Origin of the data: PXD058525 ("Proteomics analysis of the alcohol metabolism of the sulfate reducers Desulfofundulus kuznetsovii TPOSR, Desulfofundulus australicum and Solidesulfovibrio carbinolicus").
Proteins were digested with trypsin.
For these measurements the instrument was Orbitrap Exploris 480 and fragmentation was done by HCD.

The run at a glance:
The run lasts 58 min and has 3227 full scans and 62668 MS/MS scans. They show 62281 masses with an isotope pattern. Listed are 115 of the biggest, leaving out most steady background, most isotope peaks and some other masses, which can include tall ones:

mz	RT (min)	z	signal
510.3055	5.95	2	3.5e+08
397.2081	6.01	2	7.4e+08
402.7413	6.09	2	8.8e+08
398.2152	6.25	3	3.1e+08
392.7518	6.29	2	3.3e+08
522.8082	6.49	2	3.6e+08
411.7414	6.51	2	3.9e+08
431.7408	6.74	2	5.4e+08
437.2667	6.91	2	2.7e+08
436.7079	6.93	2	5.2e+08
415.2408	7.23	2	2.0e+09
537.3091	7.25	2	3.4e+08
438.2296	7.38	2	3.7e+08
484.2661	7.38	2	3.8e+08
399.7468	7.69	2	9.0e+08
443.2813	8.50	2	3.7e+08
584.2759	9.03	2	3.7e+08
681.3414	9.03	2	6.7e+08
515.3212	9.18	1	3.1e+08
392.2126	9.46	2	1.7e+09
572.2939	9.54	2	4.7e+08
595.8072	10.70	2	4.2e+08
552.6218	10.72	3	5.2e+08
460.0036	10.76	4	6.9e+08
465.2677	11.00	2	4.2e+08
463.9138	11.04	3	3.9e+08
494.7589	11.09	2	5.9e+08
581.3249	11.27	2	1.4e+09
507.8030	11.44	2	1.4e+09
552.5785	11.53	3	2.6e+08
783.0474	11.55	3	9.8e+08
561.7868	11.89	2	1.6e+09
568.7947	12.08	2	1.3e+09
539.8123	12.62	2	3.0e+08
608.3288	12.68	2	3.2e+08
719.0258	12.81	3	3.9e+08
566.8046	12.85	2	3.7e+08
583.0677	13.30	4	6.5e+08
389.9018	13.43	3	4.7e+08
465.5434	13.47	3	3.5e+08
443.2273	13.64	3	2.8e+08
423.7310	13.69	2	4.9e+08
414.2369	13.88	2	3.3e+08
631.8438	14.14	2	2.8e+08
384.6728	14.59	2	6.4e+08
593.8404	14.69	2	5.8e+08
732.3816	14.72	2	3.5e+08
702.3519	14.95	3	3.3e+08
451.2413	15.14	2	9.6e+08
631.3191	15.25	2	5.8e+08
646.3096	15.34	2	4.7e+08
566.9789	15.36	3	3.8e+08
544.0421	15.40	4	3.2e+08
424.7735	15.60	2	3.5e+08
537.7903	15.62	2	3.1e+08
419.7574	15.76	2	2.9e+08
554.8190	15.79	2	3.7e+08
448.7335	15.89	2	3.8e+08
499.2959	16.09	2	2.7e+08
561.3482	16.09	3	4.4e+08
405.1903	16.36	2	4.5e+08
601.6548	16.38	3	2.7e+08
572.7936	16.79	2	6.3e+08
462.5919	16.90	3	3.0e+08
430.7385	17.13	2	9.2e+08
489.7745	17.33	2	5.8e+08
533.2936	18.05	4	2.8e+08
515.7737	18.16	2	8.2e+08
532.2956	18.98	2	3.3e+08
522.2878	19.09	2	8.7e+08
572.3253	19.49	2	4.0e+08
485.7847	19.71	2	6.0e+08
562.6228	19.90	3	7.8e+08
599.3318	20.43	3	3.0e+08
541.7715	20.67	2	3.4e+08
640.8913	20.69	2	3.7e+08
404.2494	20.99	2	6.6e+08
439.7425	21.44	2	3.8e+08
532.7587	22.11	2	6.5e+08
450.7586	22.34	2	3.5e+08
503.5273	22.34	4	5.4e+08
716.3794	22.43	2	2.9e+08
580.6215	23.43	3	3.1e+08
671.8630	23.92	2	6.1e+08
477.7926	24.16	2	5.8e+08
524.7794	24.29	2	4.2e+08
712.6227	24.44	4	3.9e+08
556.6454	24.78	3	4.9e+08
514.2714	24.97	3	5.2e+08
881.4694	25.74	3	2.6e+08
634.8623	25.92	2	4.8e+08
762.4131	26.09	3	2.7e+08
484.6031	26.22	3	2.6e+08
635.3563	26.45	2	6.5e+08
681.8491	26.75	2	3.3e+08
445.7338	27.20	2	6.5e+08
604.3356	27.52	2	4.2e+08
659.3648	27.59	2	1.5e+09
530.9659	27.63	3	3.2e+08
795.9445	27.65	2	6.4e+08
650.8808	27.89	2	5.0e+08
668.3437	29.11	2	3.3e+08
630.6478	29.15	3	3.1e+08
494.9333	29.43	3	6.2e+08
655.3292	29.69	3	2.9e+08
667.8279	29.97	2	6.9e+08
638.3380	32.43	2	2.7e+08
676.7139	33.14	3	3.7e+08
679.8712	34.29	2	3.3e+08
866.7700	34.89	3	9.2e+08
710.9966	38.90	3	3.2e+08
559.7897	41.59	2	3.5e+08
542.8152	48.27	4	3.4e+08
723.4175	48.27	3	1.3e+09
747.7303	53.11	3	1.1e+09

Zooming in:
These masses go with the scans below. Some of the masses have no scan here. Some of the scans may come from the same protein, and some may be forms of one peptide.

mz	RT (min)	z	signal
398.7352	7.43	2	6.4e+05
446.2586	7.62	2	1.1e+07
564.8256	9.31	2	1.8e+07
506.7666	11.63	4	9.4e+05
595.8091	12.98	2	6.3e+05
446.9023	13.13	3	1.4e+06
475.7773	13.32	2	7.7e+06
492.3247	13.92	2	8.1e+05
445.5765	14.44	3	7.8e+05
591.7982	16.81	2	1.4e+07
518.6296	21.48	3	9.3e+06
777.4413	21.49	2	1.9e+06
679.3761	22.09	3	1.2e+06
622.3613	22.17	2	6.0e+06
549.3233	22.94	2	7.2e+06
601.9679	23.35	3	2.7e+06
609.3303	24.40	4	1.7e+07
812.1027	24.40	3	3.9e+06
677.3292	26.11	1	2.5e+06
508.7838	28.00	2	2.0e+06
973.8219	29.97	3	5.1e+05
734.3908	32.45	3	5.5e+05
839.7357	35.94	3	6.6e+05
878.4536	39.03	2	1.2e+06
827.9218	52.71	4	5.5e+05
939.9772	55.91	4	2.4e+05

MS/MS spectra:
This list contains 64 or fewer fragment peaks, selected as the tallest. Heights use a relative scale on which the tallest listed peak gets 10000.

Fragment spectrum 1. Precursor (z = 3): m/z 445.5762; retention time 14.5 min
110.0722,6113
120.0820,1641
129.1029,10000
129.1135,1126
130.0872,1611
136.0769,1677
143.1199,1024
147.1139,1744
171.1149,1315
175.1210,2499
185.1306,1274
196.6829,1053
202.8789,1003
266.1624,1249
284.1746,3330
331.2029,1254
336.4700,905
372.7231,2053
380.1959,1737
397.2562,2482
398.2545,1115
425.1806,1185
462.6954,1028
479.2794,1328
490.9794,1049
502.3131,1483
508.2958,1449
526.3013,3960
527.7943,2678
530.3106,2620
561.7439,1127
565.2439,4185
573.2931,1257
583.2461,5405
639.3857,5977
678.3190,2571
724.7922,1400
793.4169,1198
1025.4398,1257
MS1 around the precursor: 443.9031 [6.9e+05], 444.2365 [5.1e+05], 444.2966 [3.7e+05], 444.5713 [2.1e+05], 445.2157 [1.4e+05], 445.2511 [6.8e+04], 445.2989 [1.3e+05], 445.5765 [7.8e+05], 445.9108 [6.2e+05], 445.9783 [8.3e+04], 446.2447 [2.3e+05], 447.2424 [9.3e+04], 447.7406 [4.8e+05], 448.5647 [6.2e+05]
Assigned peaks:
imm. H 110.0722
y_1-H2O 129.1029
y_1-NH3 130.0872
y_1 147.1139
y_2-H2O 266.1624
y_2 284.1746
internal ELH 380.1959
y_3 397.2562
b_4 425.1806
y_4-H2O 508.2958
y_4 526.3013
b_6-H2O 565.2439
b_6 583.2461
y_5 639.3857
b_7-H2O 678.3190
Best hit: GEHTASILELHK (prob. 0.99)
Source protein: DUF3696 domain-containing protein (C3Y92_05975, A0A4P6HI39, Solidesulfovibrio carbinolicus)

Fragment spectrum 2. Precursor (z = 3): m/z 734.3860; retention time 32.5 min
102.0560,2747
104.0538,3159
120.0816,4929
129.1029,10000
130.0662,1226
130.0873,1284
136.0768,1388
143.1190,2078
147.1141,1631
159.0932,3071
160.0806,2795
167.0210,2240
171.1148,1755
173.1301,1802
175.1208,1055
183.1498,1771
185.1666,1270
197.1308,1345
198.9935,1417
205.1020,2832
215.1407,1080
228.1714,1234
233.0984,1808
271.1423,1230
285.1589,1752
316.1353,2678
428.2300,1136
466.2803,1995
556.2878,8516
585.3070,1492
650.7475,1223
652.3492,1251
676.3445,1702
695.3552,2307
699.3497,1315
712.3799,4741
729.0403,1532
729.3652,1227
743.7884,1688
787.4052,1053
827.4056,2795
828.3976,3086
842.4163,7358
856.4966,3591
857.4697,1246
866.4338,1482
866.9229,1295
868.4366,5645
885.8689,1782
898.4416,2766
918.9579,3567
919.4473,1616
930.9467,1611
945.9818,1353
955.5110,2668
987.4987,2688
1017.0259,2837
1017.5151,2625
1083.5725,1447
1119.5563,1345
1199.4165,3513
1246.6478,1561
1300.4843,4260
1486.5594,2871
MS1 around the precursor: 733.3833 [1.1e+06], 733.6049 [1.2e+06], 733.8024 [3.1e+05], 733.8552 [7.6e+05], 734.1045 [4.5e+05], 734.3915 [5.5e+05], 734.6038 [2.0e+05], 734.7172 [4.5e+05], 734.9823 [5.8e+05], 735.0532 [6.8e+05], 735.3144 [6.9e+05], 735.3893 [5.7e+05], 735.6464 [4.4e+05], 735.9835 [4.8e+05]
Assigned peaks:
imm. E 102.0560
imm. F 120.0816
imm. Y 136.0768
y_1 175.1208
b_2 228.1714
y_3 466.2803
y_5 695.3552
y_12++ 787.4052
y_6 842.4163
b_8 856.4966
y_14++ 866.4338
b_15++ 868.4366
y_15++ 930.9467
y_7 955.5110
y_16++ 987.4987
y_8 1083.5725
b_11 1246.6478
Best hit: KVLEGTIDFDQIFNDKYR (prob. 0.99)
Source protein: DUF3696 domain-containing protein (C3Y92_05975, A0A4P6HI39, Solidesulfovibrio carbinolicus)

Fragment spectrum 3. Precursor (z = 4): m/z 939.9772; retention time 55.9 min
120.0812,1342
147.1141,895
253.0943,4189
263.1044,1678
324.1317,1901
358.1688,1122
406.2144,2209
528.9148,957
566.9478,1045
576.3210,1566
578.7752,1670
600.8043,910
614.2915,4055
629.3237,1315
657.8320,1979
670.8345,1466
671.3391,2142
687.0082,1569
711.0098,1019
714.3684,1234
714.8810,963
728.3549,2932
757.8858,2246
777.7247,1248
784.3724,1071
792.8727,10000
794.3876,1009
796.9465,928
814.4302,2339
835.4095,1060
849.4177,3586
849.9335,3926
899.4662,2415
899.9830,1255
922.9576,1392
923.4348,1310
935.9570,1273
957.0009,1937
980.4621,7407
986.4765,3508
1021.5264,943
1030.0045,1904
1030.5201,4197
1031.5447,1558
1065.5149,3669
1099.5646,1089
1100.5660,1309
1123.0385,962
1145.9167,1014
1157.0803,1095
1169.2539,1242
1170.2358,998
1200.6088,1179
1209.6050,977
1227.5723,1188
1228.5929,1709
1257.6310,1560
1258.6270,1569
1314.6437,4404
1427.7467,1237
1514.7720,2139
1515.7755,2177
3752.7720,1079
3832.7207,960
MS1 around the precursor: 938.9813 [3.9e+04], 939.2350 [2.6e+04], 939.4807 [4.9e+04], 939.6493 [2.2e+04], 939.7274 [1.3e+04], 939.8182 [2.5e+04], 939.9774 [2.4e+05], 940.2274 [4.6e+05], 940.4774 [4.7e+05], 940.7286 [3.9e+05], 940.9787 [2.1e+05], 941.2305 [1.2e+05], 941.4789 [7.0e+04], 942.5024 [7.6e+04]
Assigned peaks:
imm. F 120.0812
y_1 147.1141
b_2 253.0943
internal FD 263.1044
b_3 324.1317
y_4 406.2144
b_14+++ 528.9148
y_6 576.3210
b_10++ 578.7752
y_12++ 600.8043
b_11++ 614.2915
y_13++ 629.3237
y_14++ 657.8320
b_12++ 670.8345
b_12++ iso1 671.3391
b_18+++ 687.0082
y_15++ 714.3684
b_13++ 728.3549
y_16++ 757.8858
b_14++ 792.8727
y_17++ 814.4302
b_15++ 849.4177
y_18++ 849.9335
y_19++ 899.4662
b_16++ 922.9576
y_20++ 957.0009
b_17++ 980.4621
y_10 986.4765
y_21-H2O++ 1021.5264
b_18++ 1030.0045
y_21++ 1030.5201
b_19++ 1065.5149
y_11 1099.5646
y_11 iso1 1100.5660
y_12 1200.6088
b_11 1227.5723
y_13 1257.6310
y_13 iso1 1258.6270
y_14 1314.6437
y_15 1427.7467
y_16 1514.7720
y_16 iso1 1515.7755
Best hit: DHAEFTRVEAAIDEIFDVALSLGGTLSGEHGIGMAK (prob. 0.99)
Source protein: Glycolate oxidase subunit GlcD (C3Y92_09510, A0A4P6HL93, Solidesulfovibrio carbinolicus)

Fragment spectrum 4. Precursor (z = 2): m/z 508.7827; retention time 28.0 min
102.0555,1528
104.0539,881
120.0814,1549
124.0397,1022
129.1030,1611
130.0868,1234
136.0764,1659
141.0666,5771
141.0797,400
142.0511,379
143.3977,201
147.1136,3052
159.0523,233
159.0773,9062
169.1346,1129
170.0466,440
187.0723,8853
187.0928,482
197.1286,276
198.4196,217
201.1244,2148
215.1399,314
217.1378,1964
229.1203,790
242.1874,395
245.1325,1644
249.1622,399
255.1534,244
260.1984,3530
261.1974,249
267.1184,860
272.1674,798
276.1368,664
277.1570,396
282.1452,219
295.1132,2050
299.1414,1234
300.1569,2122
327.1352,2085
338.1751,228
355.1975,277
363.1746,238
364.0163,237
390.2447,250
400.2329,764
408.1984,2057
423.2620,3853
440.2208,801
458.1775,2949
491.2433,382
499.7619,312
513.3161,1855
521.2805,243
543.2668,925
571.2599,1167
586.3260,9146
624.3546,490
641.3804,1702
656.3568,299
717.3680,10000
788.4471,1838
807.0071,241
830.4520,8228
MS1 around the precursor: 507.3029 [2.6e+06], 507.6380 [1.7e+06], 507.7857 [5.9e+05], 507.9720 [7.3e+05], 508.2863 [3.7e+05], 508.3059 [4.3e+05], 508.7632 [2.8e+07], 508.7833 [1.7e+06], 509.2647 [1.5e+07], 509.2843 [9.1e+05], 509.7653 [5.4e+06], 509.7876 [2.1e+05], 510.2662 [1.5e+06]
Assigned peaks:
imm. F 120.0814
a_2 201.1244
b_2 229.1203
y_3 400.2329
y_4 513.3161
y_5-NH3 624.3546
y_5 641.3804
y_6 788.4471
Best hit: DLFQIQPR (prob. 0.90)
Source protein: DUF3696 domain-containing protein (C3Y92_05975, A0A4P6HI39, Solidesulfovibrio carbinolicus)
Probably mixed in: GELMYYLK, charge 2, m/z 508.76; its peaks: y_1 147.1136, b_2 187.0723, y_2 260.1984, b_3 300.1569, y_3 423.2620, y_4 586.3260, y_5 717.3680, y_6 830.4520

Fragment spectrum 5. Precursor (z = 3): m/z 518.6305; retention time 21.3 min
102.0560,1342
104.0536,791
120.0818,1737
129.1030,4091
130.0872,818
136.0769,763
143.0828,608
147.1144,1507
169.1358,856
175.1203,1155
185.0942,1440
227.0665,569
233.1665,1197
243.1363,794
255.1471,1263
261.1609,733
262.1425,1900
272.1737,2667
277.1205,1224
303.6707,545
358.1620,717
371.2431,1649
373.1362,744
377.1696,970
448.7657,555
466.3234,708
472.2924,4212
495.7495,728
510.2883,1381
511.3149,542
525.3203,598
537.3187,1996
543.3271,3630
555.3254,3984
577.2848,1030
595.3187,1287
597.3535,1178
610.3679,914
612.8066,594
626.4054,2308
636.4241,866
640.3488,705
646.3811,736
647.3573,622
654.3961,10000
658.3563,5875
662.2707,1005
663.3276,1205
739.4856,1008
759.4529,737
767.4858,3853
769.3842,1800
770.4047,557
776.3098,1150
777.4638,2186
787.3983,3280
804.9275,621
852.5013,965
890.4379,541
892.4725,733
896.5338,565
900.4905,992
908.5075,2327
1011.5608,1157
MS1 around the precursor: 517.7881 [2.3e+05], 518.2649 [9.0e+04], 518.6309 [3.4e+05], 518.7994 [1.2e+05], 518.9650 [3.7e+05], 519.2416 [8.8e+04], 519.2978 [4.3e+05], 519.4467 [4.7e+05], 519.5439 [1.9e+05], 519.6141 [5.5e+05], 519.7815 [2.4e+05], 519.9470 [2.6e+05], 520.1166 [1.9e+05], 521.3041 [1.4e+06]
Assigned peaks:
imm. E 102.0560
b_2-NH3++ 120.0818
y_1 175.1203
internal LE 243.1363
y_2-NH3 255.1471
y_2 272.1737
internal LED 358.1620
y_3 371.2431
b_8++ 448.7657
y_4 472.2924
y_5-H2O 525.3203
b_5-H2O 537.3187
y_5 543.3271
b_5 555.3254
a_6 626.4054
y_6-H2O 640.3488
b_6 654.3961
y_6 658.3563
a_7 739.4856
b_7 767.4858
y_7-H2O 769.3842
y_7 787.3983
b_8 896.5338
y_8 900.4905
b_9 1011.5608
Best hit: VRPTTVLEDATVPR (prob. 0.99)
Source protein: Glycolate oxidase subunit GlcD (C3Y92_09510, A0A4P6HL93, Solidesulfovibrio carbinolicus)

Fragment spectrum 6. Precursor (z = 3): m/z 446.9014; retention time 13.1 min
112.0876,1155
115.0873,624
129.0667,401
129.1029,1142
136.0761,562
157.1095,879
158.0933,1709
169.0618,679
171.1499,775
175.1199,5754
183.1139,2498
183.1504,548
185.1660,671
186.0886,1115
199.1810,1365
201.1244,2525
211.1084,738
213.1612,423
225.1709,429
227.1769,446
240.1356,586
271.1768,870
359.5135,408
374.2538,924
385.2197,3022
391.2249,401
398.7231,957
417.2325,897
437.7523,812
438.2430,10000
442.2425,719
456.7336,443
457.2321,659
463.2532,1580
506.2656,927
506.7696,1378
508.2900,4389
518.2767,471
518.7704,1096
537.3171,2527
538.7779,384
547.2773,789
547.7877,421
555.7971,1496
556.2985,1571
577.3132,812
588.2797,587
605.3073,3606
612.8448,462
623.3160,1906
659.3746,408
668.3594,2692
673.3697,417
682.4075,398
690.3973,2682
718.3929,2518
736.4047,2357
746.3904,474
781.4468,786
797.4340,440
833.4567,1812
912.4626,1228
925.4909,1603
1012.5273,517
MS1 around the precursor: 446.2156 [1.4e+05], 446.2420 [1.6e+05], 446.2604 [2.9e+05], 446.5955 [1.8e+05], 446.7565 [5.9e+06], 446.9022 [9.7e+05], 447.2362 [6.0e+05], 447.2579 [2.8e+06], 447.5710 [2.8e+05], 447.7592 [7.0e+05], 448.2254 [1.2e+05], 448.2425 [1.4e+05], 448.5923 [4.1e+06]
Assigned peaks:
imm. R-NH3 112.0876
imm. Y 136.0761
y_1-H2O 157.1095
y_1-NH3 158.0933
y_1 175.1199
a_2 201.1244
b_2-H2O 211.1084
y_3 374.2538
y_6++ 391.2249
y_8++ 463.2532
y_9-H2O++ 518.2767
y_9-NH3++ 518.7704
y_4 537.3171
y_10-NH3++ 547.2773
y_10++ 555.7971
y_10++ iso1 556.2985
y_5 668.3594
y_6 781.4468
y_8 925.4909
Best hit: EVGQGSIMYAKR (prob. 0.99)
Source protein: Glycolate oxidase subunit GlcD (C3Y92_09510, A0A4P6HL93, Solidesulfovibrio carbinolicus)

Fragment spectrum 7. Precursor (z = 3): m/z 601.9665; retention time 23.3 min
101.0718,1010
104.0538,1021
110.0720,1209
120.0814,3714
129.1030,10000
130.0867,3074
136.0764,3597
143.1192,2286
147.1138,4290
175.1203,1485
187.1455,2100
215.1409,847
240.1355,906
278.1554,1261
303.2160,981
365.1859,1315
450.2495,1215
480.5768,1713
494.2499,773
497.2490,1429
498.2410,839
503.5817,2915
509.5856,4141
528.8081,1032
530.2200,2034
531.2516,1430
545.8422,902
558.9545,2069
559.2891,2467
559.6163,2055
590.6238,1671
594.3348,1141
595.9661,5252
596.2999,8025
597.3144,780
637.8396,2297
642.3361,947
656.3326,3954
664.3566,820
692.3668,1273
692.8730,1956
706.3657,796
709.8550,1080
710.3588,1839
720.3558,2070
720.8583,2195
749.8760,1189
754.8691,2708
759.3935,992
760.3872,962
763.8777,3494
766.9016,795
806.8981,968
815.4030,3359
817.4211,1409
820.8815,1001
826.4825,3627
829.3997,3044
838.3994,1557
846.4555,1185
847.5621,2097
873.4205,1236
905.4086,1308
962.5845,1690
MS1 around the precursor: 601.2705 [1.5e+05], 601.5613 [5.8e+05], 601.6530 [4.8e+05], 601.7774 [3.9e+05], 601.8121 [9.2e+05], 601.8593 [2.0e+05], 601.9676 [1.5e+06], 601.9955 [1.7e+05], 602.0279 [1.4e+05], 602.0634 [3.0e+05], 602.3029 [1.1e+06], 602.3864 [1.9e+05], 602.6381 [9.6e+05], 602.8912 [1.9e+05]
Assigned peaks:
imm. Q 101.0718
imm. M 104.0538
imm. H 110.0720
imm. F 120.0814
y_1-H2O 129.1030
y_1-NH3 130.0867
y_1 147.1138
y_2 278.1554
y_3 365.1859
y_7++ 450.2495
b_4 530.2200
b_8++ 531.2516
y_13+++ 558.9545
y_13+++ iso1 559.2891
precursor-H2O+++ 595.9661
precursor-NH3+++ 596.2999
y_10++ 637.8396
b_10++ 656.3326
b_11++ 720.3558
b_11++ iso1 720.8583
b_12-H2O++ 754.8691
b_12++ 763.8777
b_13-NH3++ 820.8815
b_13++ 829.3997
b_7 905.4086
Best hit: EREDLFDRIHQSMK (prob. 0.99)
Source protein: DUF3696 domain-containing protein (C3Y92_05975, A0A4P6HI39, Solidesulfovibrio carbinolicus)

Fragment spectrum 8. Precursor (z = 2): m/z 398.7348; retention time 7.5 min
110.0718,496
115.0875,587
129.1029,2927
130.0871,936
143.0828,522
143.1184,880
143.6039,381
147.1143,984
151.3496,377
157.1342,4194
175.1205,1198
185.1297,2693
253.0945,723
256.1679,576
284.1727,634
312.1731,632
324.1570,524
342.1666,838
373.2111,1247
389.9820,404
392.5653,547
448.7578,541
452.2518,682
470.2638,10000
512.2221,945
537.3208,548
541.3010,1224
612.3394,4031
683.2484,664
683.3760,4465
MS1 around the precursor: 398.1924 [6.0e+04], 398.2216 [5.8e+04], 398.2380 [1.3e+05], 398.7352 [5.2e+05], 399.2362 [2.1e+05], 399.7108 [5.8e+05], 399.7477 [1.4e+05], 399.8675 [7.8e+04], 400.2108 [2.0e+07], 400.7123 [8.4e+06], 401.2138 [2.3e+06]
Assigned peaks:
internal AA-CO 115.0875
y_1-H2O 129.1029
y_1-NH3 130.0871
internal AA 143.0828
y_1 147.1143
a_2 157.1342
b_2 185.1297
b_3 256.1679
internal PPE 324.1570
y_3 373.2111
y_4-H2O 452.2518
y_4 470.2638
y_5 541.3010
y_6 612.3394
y_7 683.3760
Best hit: IAAAPPEK (prob. 0.99)
Source protein: DUF3696 domain-containing protein (C3Y92_05975, A0A4P6HI39, Solidesulfovibrio carbinolicus)

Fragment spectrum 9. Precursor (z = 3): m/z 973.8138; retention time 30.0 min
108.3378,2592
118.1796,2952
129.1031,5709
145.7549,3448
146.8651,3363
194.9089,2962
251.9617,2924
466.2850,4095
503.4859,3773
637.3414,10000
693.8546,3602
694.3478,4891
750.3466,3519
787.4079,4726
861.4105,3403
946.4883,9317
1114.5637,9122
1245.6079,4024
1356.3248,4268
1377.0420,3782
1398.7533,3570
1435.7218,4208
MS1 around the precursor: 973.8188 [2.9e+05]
Assigned peaks:
b_5 637.3414
b_13++ 694.3478
y_8 787.4079
b_8 946.4883
y_12 1114.5637
y_13 1245.6079
Best hit: RGLFYPPDPGSQ(deam)AVSTMGGNVAENAGGLR (prob. 0.30); alternatively RGLFYPPDPGSQAVSTMGGNVAENAGGLR via the M+1 peak (prob. 0.30); alternatively something else (prob. 0.40)
Deamidation and a 13C precursor both add about 1 Da.
Source protein: Glycolate oxidase subunit GlcD (C3Y92_09510, A0A4P6HL93, Solidesulfovibrio carbinolicus), if the peptide is right

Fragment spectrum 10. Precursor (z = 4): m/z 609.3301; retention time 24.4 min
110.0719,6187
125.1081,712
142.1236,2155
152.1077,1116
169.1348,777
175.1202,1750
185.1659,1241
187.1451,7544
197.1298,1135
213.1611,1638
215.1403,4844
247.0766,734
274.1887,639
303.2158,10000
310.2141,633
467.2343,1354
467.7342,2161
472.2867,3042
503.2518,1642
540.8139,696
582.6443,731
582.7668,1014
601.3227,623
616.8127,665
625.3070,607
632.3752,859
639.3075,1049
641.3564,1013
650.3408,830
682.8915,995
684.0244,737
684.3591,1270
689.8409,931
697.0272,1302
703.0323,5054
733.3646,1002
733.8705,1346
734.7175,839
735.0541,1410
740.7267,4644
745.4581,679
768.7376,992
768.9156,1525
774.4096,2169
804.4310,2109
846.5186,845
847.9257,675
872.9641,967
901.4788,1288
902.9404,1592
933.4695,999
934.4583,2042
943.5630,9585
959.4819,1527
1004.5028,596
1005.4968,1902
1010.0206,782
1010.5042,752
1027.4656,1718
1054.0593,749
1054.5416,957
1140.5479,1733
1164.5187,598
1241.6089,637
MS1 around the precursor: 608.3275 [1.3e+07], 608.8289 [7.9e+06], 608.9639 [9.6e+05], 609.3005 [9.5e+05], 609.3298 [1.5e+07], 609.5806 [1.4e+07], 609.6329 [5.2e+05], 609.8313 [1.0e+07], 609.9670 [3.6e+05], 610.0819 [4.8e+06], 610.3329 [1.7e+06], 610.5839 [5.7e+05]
Assigned peaks:
imm. H 110.0719
y_1 175.1202
a_2 187.1451
b_2-H2O 197.1298
b_2 215.1403
y_2 303.2158
b_3-H2O 310.2141
y_8++ 472.2867
y_9++ 540.8139
y_17+++ 601.3227
y_5 632.3752
internal PTILTD 641.3564
y_18+++ 650.3408
y_12++ 682.8915
y_19+++ 684.0244
y_19+++ iso1 684.3591
y_20+++ 703.0323
y_21+++ 740.7267
y_6 745.4581
y_14++ 768.9156
y_22+++ 774.4096
y_15++ 804.4310
y_7 846.5186
y_16++ 872.9641
y_17++ 901.4788
y_8 943.5630
b_13 1241.6089
Best hit: LTIGTFGHAGDGNLHPTILTDKR (prob. 0.99)
Source protein: Glycolate oxidase subunit GlcD (C3Y92_09510, A0A4P6HL93, Solidesulfovibrio carbinolicus)

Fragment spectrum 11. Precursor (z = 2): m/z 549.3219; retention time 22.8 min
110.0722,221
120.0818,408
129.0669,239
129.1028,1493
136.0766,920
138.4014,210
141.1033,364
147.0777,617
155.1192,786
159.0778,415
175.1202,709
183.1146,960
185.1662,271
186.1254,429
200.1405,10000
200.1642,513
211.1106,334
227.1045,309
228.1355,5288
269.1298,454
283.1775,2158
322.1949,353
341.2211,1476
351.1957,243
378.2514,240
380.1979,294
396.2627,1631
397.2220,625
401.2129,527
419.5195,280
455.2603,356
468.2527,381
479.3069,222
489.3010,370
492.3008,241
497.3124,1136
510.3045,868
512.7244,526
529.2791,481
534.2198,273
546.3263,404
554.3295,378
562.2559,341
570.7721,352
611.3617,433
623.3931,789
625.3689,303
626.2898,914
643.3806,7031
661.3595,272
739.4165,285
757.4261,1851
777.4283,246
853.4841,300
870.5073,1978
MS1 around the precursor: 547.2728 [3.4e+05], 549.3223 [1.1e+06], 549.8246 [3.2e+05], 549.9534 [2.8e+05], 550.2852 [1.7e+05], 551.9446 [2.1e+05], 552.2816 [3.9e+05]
Assigned peaks:
y_2-H2O 129.0669
y_2 147.0777
internal TG 159.0778
internal GK 186.1254
a_2 200.1405
b_2-NH3 211.1106
b_2 228.1355
internal PGK 283.1775
y_7++ 322.1949
b_3 341.2211
internal PGKI 396.2627
internal NPGK 397.2220
b_4 455.2603
y_5 489.3010
y_10++ 492.3008
internal PGKIT 497.3124
y_6 546.3263
internal PGKITG 554.3295
y_7-H2O 625.3689
y_7 643.3806
y_8-H2O 739.4165
y_8 757.4261
y_9-NH3 853.4841
y_9 870.5073
Best hit: NILNPGKITGA (prob. 0.99)
Source protein: Glycolate oxidase subunit GlcD (C3Y92_09510, A0A4P6HL93, Solidesulfovibrio carbinolicus)

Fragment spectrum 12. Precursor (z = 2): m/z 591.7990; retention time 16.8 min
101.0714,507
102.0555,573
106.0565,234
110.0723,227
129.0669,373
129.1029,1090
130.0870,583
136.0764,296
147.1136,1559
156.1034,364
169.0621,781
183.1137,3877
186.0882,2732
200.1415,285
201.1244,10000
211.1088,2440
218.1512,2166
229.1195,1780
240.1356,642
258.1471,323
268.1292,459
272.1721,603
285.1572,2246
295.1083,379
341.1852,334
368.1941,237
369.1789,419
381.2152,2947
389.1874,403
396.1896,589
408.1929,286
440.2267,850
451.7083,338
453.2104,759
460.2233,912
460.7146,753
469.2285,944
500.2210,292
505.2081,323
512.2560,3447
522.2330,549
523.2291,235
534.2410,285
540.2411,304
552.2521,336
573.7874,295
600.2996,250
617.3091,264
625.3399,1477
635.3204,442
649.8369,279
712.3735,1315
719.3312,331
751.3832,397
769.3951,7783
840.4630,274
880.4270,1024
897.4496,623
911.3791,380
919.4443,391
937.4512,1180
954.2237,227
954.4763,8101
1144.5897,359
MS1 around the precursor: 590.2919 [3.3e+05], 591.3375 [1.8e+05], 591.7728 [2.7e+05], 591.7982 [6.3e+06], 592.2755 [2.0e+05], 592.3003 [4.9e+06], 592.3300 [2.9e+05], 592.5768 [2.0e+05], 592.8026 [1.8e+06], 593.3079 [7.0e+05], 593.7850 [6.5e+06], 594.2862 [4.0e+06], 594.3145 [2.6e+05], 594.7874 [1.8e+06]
Compared with scan 6, the neutral mass is about 156.10 Da lighter. Moved by the same mass: that scan's y_3 to 218.1512 (y_2 here), y_4 to 381.2152 (y_3 here), y_5 to 512.2560 (y_4 here), y_6 to 625.3399 (y_5 here), y_8 to 769.3951 (y_7 here).
Assigned peaks:
imm. Q 101.0714
a_1 102.0555
y_1-H2O 129.1029
y_1-NH3 130.0870
imm. Y 136.0764
y_1 147.1136
internal GQ 186.0882
y_2-H2O 200.1415
a_2 201.1244
b_2-H2O 211.1088
y_2 218.1512
b_2 229.1195
a_3 258.1471
b_3-H2O 268.1292
internal VGQ 285.1572
y_3 381.2152
internal GSIM 389.1874
b_4-H2O 396.1896
y_8-H2O++ 440.2267
b_5-H2O 453.2104
y_9-NH3++ 469.2285
y_4 512.2560
b_6-H2O 540.2411
y_5 625.3399
y_6 712.3735
y_7-H2O 751.3832
y_7 769.3951
y_8-NH3 880.4270
y_8 897.4496
y_9-NH3 937.4512
y_9 954.4763
Best hit: EVGQGSIMYAK (prob. 0.99)
Source protein: Glycolate oxidase subunit GlcD (C3Y92_09510, A0A4P6HL93, Solidesulfovibrio carbinolicus)

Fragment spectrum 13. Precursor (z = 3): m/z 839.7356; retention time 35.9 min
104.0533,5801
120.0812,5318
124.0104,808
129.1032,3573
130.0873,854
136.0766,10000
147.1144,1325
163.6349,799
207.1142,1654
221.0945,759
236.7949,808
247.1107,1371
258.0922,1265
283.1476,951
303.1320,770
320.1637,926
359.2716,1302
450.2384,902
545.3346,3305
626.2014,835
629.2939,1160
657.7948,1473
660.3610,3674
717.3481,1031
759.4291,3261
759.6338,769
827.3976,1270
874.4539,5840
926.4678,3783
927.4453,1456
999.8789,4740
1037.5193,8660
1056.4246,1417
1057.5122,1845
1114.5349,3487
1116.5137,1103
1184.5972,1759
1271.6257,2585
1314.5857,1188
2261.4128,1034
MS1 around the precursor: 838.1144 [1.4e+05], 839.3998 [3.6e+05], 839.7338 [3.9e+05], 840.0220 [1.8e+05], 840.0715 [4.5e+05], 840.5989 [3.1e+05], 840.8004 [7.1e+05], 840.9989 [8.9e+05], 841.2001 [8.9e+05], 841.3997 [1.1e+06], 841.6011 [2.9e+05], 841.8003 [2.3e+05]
Assigned peaks:
imm. M 104.0533
imm. F 120.0812
y_1-H2O 129.1032
y_1-NH3 130.0873
imm. Y 136.0766
y_1 147.1144
b_2 221.0945
b_3 320.1637
y_3 359.2716
y_5 545.3346
b_12-H2O++ 657.7948
y_6 660.3610
y_7 759.4291
b_7 827.3976
y_8 874.4539
b_8 926.4678
y_9 1037.5193
b_9 1057.5122
b_10 1114.5349
y_10 1184.5972
y_11 1271.6257
b_12-H2O 1314.5857
Best hit: YGVTKDYVMGMSFYDVDGELVK via the M+1 peak (prob. 0.99)
Source protein: Glycolate oxidase subunit GlcD (C3Y92_09510, A0A4P6HL93, Solidesulfovibrio carbinolicus)

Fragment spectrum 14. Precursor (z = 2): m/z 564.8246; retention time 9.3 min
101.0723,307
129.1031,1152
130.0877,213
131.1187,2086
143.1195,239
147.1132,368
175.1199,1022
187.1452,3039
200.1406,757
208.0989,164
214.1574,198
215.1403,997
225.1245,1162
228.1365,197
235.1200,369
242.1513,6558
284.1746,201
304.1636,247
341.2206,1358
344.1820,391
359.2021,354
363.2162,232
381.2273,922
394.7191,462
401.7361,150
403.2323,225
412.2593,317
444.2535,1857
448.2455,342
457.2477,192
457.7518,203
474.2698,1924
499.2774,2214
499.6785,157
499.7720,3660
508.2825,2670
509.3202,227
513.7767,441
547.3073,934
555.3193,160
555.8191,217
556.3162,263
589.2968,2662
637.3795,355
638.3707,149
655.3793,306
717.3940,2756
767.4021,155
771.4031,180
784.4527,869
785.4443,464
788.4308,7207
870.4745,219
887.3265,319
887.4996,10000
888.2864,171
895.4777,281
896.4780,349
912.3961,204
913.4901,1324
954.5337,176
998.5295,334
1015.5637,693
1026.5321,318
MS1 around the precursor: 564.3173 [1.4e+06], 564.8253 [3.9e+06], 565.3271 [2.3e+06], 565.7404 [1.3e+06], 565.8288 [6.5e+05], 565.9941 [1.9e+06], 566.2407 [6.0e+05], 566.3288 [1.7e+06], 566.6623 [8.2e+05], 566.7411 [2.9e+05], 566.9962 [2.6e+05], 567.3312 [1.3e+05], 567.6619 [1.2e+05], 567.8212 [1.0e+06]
Assigned peaks:
imm. Q 101.0723
y_1 175.1199
internal AK 200.1406
a_2 214.1574
b_2-NH3 225.1245
internal QV 228.1365
b_2 242.1513
y_2 304.1636
b_3 341.2206
y_6++ 359.2021
y_7++ 394.7191
y_3 403.2323
b_4 412.2593
y_8++ 444.2535
y_4-NH3 457.2477
y_4 474.2698
y_9-H2O++ 499.2774
y_9-NH3++ 499.7720
y_9++ 508.2825
precursor-H2O++ 555.8191
precursor-NH3++ 556.3162
y_5 589.2968
b_6 655.3793
y_6 717.3940
y_7-NH3 771.4031
y_7 788.4308
y_8-NH3 870.4745
y_8 887.4996
b_9 954.5337
y_9-NH3 998.5295
y_9 1015.5637
Best hit: IQVAKDAVER (prob. 0.99)
Source protein: Glycolate oxidase subunit GlcD (C3Y92_09510, A0A4P6HL93, Solidesulfovibrio carbinolicus)
Probably mixed in: TLEFQKPHK, charge 2, m/z 564.32; its peaks: y_1 147.1132, b_2 215.1403, y_2 284.1746, b_3 344.1820, y_3 381.2273, y_4 509.3202, y_5 637.3795, y_6 784.4527, y_7 913.4901

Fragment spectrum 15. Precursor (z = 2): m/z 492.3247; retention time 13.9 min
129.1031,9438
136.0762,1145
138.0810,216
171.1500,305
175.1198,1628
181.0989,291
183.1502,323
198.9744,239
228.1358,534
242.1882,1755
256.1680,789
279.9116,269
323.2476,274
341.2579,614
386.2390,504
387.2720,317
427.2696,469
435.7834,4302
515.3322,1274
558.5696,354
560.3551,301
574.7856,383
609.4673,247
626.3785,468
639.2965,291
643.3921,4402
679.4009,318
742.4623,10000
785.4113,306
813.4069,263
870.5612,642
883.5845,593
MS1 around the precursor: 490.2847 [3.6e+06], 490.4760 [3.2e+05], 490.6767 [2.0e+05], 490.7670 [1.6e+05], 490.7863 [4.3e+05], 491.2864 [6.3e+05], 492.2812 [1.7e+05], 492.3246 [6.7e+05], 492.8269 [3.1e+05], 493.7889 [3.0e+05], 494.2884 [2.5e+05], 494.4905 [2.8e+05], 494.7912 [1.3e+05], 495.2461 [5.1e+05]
Assigned peaks:
y_1 175.1198
internal VQ 228.1358
b_2 242.1882
b_3-H2O 323.2476
b_3 341.2579
y_3 387.2720
y_7-NH3++ 427.2696
y_7++ 435.7834
y_4 515.3322
y_5 643.3921
y_6 742.4623
y_7 870.5612
Best hit: LKVQQVLR (prob. 0.99)
Source protein: DUF3696 domain-containing protein (C3Y92_05975, A0A4P6HI39, Solidesulfovibrio carbinolicus)

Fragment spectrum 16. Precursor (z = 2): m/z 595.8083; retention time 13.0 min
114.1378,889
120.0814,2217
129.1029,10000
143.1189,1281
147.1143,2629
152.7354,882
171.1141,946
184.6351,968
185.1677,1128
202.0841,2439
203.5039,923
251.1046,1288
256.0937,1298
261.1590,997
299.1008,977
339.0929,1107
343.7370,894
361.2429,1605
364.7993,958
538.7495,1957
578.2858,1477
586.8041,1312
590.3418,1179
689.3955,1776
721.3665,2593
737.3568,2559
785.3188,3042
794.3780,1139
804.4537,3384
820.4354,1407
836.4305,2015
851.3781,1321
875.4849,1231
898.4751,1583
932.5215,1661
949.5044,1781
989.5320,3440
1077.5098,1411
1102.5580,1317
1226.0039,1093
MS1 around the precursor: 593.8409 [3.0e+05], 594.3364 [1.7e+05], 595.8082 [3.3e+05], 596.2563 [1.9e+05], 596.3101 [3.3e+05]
Assigned peaks:
y_1-H2O 129.1029
y_1 147.1143
b_2 202.0841
b_4-NH3 299.1008
y_3 361.2429
precursor-H2O++ 586.8041
y_7 804.4537
y_8 875.4849
y_9 932.5215
y_10 989.5320
Best hit: SNGGASDQITIK (prob. 0.99)
Source protein: DUF3696 domain-containing protein (C3Y92_05975, A0A4P6HI39, Solidesulfovibrio carbinolicus)

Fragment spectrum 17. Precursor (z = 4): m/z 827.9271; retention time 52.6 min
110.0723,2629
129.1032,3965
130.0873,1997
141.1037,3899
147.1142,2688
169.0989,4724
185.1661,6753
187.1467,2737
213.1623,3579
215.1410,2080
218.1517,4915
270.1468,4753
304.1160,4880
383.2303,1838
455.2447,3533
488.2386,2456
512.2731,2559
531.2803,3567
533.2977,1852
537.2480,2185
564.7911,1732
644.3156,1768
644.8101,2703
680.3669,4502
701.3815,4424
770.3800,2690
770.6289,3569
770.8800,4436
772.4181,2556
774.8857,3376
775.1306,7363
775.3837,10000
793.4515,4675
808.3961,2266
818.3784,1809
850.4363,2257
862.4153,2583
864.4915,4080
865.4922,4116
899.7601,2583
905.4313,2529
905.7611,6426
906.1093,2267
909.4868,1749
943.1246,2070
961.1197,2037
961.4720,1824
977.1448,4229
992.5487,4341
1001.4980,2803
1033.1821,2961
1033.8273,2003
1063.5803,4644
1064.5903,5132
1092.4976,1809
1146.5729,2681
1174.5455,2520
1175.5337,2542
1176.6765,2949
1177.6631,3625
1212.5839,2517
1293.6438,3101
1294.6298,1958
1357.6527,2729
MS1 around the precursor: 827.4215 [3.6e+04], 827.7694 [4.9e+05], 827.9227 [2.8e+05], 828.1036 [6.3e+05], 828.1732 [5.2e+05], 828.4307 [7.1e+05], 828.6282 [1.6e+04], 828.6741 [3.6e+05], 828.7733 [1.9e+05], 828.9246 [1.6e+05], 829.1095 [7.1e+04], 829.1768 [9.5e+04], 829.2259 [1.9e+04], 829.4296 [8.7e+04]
Assigned peaks:
imm. H 110.0723
y_1-H2O 129.1032
y_1-NH3 130.0873
y_1 147.1142
a_2 185.1661
b_2 213.1623
y_2 218.1517
internal PAT 270.1468
internal PATL 383.2303
y_9++ 455.2447
internal PATLE 512.2731
y_5 531.2803
y_7 701.3815
y_8 772.4181
y_28++++ 774.8857
y_28++++ iso1 775.1306
y_28++++ iso2 775.3837
y_16++ 850.4363
y_23+++ 862.4153
y_24+++ 905.4313
y_24+++ iso1 905.7611
y_9 909.4868
y_25+++ 943.1246
y_24++ 1357.6527
Best hit: IVPATLEYMDDFTIKTVEDFAHAGLPTDAK (prob. 0.90)
Source protein: Glycolate oxidase subunit GlcD (C3Y92_09510, A0A4P6HL93, Solidesulfovibrio carbinolicus)
Probably mixed in: TSDIAGDGTTTATILAQAIFTEGVK, charge 3, m/z 827.77; its peaks: b_3 304.1160, b_5 488.2386, y_5 533.2977, y_6 680.3669, y_7 793.4515, y_8 864.4915, y_9 992.5487, y_10 1063.5803

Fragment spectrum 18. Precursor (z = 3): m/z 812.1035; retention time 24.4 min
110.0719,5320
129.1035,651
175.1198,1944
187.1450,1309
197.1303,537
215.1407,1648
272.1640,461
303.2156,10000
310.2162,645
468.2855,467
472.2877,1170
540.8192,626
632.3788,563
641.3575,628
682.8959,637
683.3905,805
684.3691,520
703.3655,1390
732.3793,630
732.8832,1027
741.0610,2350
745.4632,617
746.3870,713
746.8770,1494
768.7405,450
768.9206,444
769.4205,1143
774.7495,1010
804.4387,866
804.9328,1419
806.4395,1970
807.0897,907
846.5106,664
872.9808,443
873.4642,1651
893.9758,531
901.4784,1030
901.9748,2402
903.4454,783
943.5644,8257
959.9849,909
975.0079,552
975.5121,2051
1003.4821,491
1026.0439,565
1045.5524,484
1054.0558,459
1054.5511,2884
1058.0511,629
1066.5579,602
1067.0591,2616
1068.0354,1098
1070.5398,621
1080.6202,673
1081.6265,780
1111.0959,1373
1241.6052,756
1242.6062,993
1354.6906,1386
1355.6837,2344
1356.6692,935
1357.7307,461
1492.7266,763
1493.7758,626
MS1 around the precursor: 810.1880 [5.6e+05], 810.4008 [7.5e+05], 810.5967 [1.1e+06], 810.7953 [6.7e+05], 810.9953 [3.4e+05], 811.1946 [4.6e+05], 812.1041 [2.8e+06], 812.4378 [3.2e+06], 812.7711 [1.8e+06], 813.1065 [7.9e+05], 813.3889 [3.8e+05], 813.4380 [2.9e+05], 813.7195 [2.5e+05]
The same neutral mass as scan 10, at another charge and at about the same time. Shared peaks include that scan's y_8, y_8++, y_9++, y_12++, y_14++, y_15++, y_16++ and y_17++.
Assigned peaks:
imm. H 110.0719
y_1 175.1198
a_2 187.1450
b_2-H2O 197.1303
b_2 215.1407
internal TIG 272.1640
y_2 303.2156
b_3-H2O 310.2162
b_5-H2O 468.2855
y_8++ 472.2877
y_9++ 540.8192
y_5 632.3788
internal PTILTD 641.3575
y_12++ 682.8959
y_6 745.4632
b_15++ 746.3870
y_14++ 768.9206
y_15++ 804.4387
precursor-NH3+++ 806.4395
y_7 846.5106
y_16++ 872.9808
y_17++ 901.4784
b_18++ 901.9748
y_8 943.5644
y_18++ 975.0079
y_20-NH3++ 1045.5524
y_20++ 1054.0558
b_21-NH3++ 1058.0511
b_21++ 1066.5579
b_11 1070.5398
y_9 1080.6202
y_9 iso1 1081.6265
b_13 1241.6052
b_13 iso1 1242.6062
b_14 1354.6906
Best hit: LTIGTFGHAGDGNLHPTILTDKR (prob. 0.99)
Source protein: Glycolate oxidase subunit GlcD (C3Y92_09510, A0A4P6HL93, Solidesulfovibrio carbinolicus)

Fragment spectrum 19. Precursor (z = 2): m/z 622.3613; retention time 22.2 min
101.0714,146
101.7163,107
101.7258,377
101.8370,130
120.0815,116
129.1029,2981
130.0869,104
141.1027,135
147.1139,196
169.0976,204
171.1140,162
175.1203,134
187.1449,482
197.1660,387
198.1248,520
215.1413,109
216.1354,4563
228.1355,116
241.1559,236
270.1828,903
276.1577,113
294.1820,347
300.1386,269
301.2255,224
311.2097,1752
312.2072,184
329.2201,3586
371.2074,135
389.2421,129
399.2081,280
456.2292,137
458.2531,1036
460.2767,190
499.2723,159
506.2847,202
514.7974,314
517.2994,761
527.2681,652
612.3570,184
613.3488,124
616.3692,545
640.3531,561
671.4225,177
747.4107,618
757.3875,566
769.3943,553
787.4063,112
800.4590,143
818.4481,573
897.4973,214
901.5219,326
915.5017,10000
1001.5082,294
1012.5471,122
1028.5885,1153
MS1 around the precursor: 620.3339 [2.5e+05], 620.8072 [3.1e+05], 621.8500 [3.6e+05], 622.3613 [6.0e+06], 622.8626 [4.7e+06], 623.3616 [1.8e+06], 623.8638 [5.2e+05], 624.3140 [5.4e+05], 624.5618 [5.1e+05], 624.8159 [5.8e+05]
Assigned peaks:
y_1-H2O 129.1029
y_1-NH3 130.0869
internal PA-CO 141.1027
y_1 147.1139
internal PA 169.0976
b_2-H2O 198.1248
b_2 216.1354
internal VGA 228.1355
y_2 276.1577
internal PAM 300.1386
a_3 301.2255
b_3-H2O 311.2097
b_3 329.2201
y_3 389.2421
internal PAMV 399.2081
internal PAMVG 456.2292
y_9++ 458.2531
y_4 460.2767
y_10-NH3++ 506.2847
y_10++ 514.7974
y_5 517.2994
internal PAMVGA 527.2681
precursor-H2O++ 613.3488
y_6 616.3692
y_7 747.4107
y_8 818.4481
y_9-H2O 897.4973
y_9 915.5017
y_10 1028.5885
Best hit: SKIPAMVGALEK (prob. 0.99)
Source protein: Glycolate oxidase subunit GlcD (C3Y92_09510, A0A4P6HL93, Solidesulfovibrio carbinolicus)

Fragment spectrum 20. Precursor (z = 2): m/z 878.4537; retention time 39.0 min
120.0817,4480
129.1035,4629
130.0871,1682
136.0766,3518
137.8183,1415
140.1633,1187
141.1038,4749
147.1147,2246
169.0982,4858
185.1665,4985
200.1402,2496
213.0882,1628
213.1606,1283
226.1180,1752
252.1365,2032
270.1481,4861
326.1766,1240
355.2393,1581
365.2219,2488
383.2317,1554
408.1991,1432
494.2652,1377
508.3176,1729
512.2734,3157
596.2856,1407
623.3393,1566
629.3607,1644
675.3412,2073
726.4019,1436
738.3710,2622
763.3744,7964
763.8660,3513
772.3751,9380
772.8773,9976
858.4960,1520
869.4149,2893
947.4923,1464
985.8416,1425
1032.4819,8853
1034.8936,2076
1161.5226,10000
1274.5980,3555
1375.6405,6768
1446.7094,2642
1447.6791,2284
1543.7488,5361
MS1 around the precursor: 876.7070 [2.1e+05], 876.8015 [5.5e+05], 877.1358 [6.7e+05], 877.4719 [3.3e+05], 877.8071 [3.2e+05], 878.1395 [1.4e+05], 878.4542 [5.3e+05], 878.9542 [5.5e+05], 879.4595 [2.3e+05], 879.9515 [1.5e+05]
Assigned peaks:
imm. F 120.0817
y_1-H2O 129.1035
y_1-NH3 130.0871
imm. Y 136.0766
internal PA-CO 141.1038
y_1 147.1147
internal PA 169.0982
a_2 185.1665
b_2 213.1606
internal PAT-H2O 252.1365
internal PAT 270.1481
internal PATL 383.2317
y_4 508.3176
internal PATLE 512.2734
y_5 623.3393
internal PATLEY 675.3412
y_6 738.3710
y_13-H2O++ 763.3744
y_13-NH3++ 763.8660
y_13++ 772.3751
y_13++ iso1 772.8773
y_7 869.4149
y_8 1032.4819
y_9 1161.5226
y_10 1274.5980
y_11 1375.6405
y_12 1446.7094
y_13 1543.7488
Best hit: IVPATLEYMDDFTIK (prob. 0.99)
Source protein: Glycolate oxidase subunit GlcD (C3Y92_09510, A0A4P6HL93, Solidesulfovibrio carbinolicus)

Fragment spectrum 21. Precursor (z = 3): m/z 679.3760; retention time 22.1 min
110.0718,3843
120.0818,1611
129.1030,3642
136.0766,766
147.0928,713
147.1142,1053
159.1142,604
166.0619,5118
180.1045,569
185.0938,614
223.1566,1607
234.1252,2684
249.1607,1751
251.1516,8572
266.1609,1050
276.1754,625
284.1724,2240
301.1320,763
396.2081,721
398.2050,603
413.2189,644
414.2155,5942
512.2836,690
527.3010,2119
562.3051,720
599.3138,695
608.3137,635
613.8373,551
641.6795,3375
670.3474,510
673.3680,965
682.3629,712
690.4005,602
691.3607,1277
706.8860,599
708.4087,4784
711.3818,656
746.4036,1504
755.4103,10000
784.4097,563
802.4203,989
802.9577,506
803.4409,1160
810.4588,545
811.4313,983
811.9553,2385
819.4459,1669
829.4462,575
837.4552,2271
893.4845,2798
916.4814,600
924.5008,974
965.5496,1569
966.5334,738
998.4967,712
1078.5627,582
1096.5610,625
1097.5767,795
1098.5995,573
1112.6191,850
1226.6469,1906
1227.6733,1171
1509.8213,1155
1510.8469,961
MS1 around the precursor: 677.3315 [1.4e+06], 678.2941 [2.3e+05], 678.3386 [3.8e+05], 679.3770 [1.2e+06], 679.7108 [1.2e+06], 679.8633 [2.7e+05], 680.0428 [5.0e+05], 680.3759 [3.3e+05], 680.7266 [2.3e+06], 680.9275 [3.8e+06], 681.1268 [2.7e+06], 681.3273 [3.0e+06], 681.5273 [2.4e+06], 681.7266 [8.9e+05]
Assigned peaks:
imm. H 110.0718
imm. F 120.0818
y_1-H2O 129.1030
imm. Y 136.0766
y_1 147.1142
internal PS 185.0938
a_2 223.1566
b_2 251.1516
y_2-H2O 266.1609
internal FK 276.1754
y_2 284.1724
internal HY 301.1320
b_3-H2O 396.2081
internal PSVN 398.2050
y_3 413.2189
b_3 414.2155
y_4 512.2836
b_4 527.3010
internal PVVEH 562.3051
y_10++ 613.8373
y_16+++ 641.6795
precursor-H2O+++ 673.3680
y_6-H2O 690.4005
y_12++ 706.8860
y_6 708.4087
b_6 711.3818
y_13-H2O++ 746.4036
y_13++ 755.4103
y_14-H2O++ 802.9577
b_14-H2O++ 803.4409
b_7 810.4588
y_14++ 811.9553
y_7-H2O 819.4459
y_7 837.4552
y_15++ 893.4845
b_8 924.5008
y_8 965.5496
y_9 1112.6191
y_10 1226.6469
y_13 1509.8213
Best hit: IHYIPSVNFKEPVVEHK (prob. 0.99)
Source protein: DUF3696 domain-containing protein (C3Y92_05975, A0A4P6HI39, Solidesulfovibrio carbinolicus)

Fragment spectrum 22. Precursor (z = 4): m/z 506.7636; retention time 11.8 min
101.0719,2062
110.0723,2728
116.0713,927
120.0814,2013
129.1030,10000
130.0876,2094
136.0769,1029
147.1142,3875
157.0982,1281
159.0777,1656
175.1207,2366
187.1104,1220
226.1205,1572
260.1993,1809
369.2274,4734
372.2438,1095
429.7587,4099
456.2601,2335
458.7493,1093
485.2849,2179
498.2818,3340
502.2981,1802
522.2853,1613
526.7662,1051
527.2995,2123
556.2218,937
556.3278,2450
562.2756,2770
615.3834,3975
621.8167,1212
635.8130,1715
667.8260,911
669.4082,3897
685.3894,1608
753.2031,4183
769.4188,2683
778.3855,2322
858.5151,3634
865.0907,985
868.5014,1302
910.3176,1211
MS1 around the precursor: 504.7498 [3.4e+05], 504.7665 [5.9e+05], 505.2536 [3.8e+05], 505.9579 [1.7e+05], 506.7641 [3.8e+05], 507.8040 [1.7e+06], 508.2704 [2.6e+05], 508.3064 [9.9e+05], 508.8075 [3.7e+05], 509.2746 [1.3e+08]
Assigned peaks:
imm. Q 101.0719
imm. H 110.0723
imm. F 120.0814
b_2 159.0777
y_1 175.1207
y_3 369.2274
y_4 456.2601
y_14+++ 522.2853
y_5 527.2995
b_11++ 562.2756
b_12++ 635.8130
Best hit: ASTAEKPETHAFVQASPPR (prob. 0.90)
Source protein: DUF3696 domain-containing protein (C3Y92_05975, A0A4P6HI39, Solidesulfovibrio carbinolicus)

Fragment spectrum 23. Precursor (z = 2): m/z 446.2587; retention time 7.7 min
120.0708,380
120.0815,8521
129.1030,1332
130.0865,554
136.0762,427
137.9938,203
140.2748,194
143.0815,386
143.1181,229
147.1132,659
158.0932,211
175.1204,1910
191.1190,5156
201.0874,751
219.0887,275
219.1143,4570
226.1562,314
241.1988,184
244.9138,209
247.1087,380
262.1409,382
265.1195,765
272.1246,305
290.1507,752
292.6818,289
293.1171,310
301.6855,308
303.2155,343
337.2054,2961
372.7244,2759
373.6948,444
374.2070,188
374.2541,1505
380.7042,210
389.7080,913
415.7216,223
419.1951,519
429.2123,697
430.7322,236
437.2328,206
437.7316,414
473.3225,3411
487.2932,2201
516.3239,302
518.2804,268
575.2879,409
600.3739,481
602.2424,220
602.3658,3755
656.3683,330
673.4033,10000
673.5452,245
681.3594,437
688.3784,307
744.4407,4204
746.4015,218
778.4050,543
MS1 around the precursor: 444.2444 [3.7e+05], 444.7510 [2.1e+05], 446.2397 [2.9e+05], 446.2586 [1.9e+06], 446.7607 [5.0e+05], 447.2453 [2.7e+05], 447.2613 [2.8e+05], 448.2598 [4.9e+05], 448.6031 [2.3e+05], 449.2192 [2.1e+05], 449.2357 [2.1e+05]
Assigned peaks:
imm. F 120.0815
internal AA 143.0815
y_1-NH3 158.0932
y_1 175.1204
a_2 191.1190
internal AE 201.0874
b_2 219.1143
internal AAE 272.1246
b_3 290.1507
y_5-H2O++ 292.6818
y_5++ 301.6855
y_2 303.2155
y_6++ 337.2054
y_7++ 372.7244
y_3 374.2541
b_4 419.1951
y_4 473.3225
y_5 602.3658
y_6 673.4033
y_7 744.4407
Best hit: FAAEVAKR (prob. 0.99)
Source protein: Glycolate oxidase subunit GlcD (C3Y92_09510, A0A4P6HL93, Solidesulfovibrio carbinolicus)

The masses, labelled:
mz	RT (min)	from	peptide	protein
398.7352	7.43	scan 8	IAAAPPEK	DUF3696 domain-containing protein (A0A4P6HI39)
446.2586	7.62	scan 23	FAAEVAKR	Glycolate oxidase subunit GlcD (A0A4P6HL93)
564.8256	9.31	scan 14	IQVAKDAVER	Glycolate oxidase subunit GlcD (A0A4P6HL93)
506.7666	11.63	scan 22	ASTAEKPETHAFVQASPPR	DUF3696 domain-containing protein (A0A4P6HI39)
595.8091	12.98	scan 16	SNGGASDQITIK	DUF3696 domain-containing protein (A0A4P6HI39)
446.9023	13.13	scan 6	EVGQGSIMYAKR	Glycolate oxidase subunit GlcD (A0A4P6HL93)
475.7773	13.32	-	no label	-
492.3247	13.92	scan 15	LKVQQVLR	DUF3696 domain-containing protein (A0A4P6HI39)
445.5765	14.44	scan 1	GEHTASILELHK	DUF3696 domain-containing protein (A0A4P6HI39)
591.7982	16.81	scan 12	EVGQGSIMYAK	Glycolate oxidase subunit GlcD (A0A4P6HL93)
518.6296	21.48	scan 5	VRPTTVLEDATVPR	Glycolate oxidase subunit GlcD (A0A4P6HL93)
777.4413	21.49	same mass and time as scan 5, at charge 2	VRPTTVLEDATVPR	Glycolate oxidase subunit GlcD (A0A4P6HL93)
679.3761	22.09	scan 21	IHYIPSVNFKEPVVEHK	DUF3696 domain-containing protein (A0A4P6HI39)
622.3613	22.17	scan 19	SKIPAMVGALEK	Glycolate oxidase subunit GlcD (A0A4P6HL93)
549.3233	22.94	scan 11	NILNPGKITGA	Glycolate oxidase subunit GlcD (A0A4P6HL93)
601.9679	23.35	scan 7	EREDLFDRIHQSMK	DUF3696 domain-containing protein (A0A4P6HI39)
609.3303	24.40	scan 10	LTIGTFGHAGDGNLHPTILTDKR	Glycolate oxidase subunit GlcD (A0A4P6HL93)
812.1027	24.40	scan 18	LTIGTFGHAGDGNLHPTILTDKR	Glycolate oxidase subunit GlcD (A0A4P6HL93)
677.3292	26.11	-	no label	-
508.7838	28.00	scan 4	DLFQIQPR	DUF3696 domain-containing protein (A0A4P6HI39)
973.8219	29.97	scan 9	RGLFYPPDPGSQ(deam)AVSTMGGNVAENAGGLR (only a guess)	Glycolate oxidase subunit GlcD (A0A4P6HL93), if the peptide is right
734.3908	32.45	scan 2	KVLEGTIDFDQIFNDKYR	DUF3696 domain-containing protein (A0A4P6HI39)
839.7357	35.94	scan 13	YGVTKDYVMGMSFYDVDGELVK via the M+1 peak	Glycolate oxidase subunit GlcD (A0A4P6HL93)
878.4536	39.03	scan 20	IVPATLEYMDDFTIK	Glycolate oxidase subunit GlcD (A0A4P6HL93)
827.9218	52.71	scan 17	IVPATLEYMDDFTIKTVEDFAHAGLPTDAK	Glycolate oxidase subunit GlcD (A0A4P6HL93)
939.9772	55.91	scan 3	DHAEFTRVEAAIDEIFDVALSLGGTLSGEHGIGMAK	Glycolate oxidase subunit GlcD (A0A4P6HL93)

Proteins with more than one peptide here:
- Scans 1, 2, 4, 7, 8, 15, 16, 21 and 22: 9 peptides of DUF3696 domain-containing protein (C3Y92_05975, A0A4P6HI39, Solidesulfovibrio carbinolicus). These scans cover residues 75-86, 139-146, 281-298, 328-368, 414-425, 429-445 and 567-574 of its 638 residues.
- Scans 3, 5, 6, 10, 11, 12, 13, 14, 17, 18, 19, 20 and 23: 12 peptides of Glycolate oxidase subunit GlcD (C3Y92_09510, A0A4P6HL93, Solidesulfovibrio carbinolicus). These scans cover residues 117-124, 156-177, 244-273, 306-315, 332-357, 364-422, 429-440 and 449-459 of its 459 residues. Scan 9 may belong here too.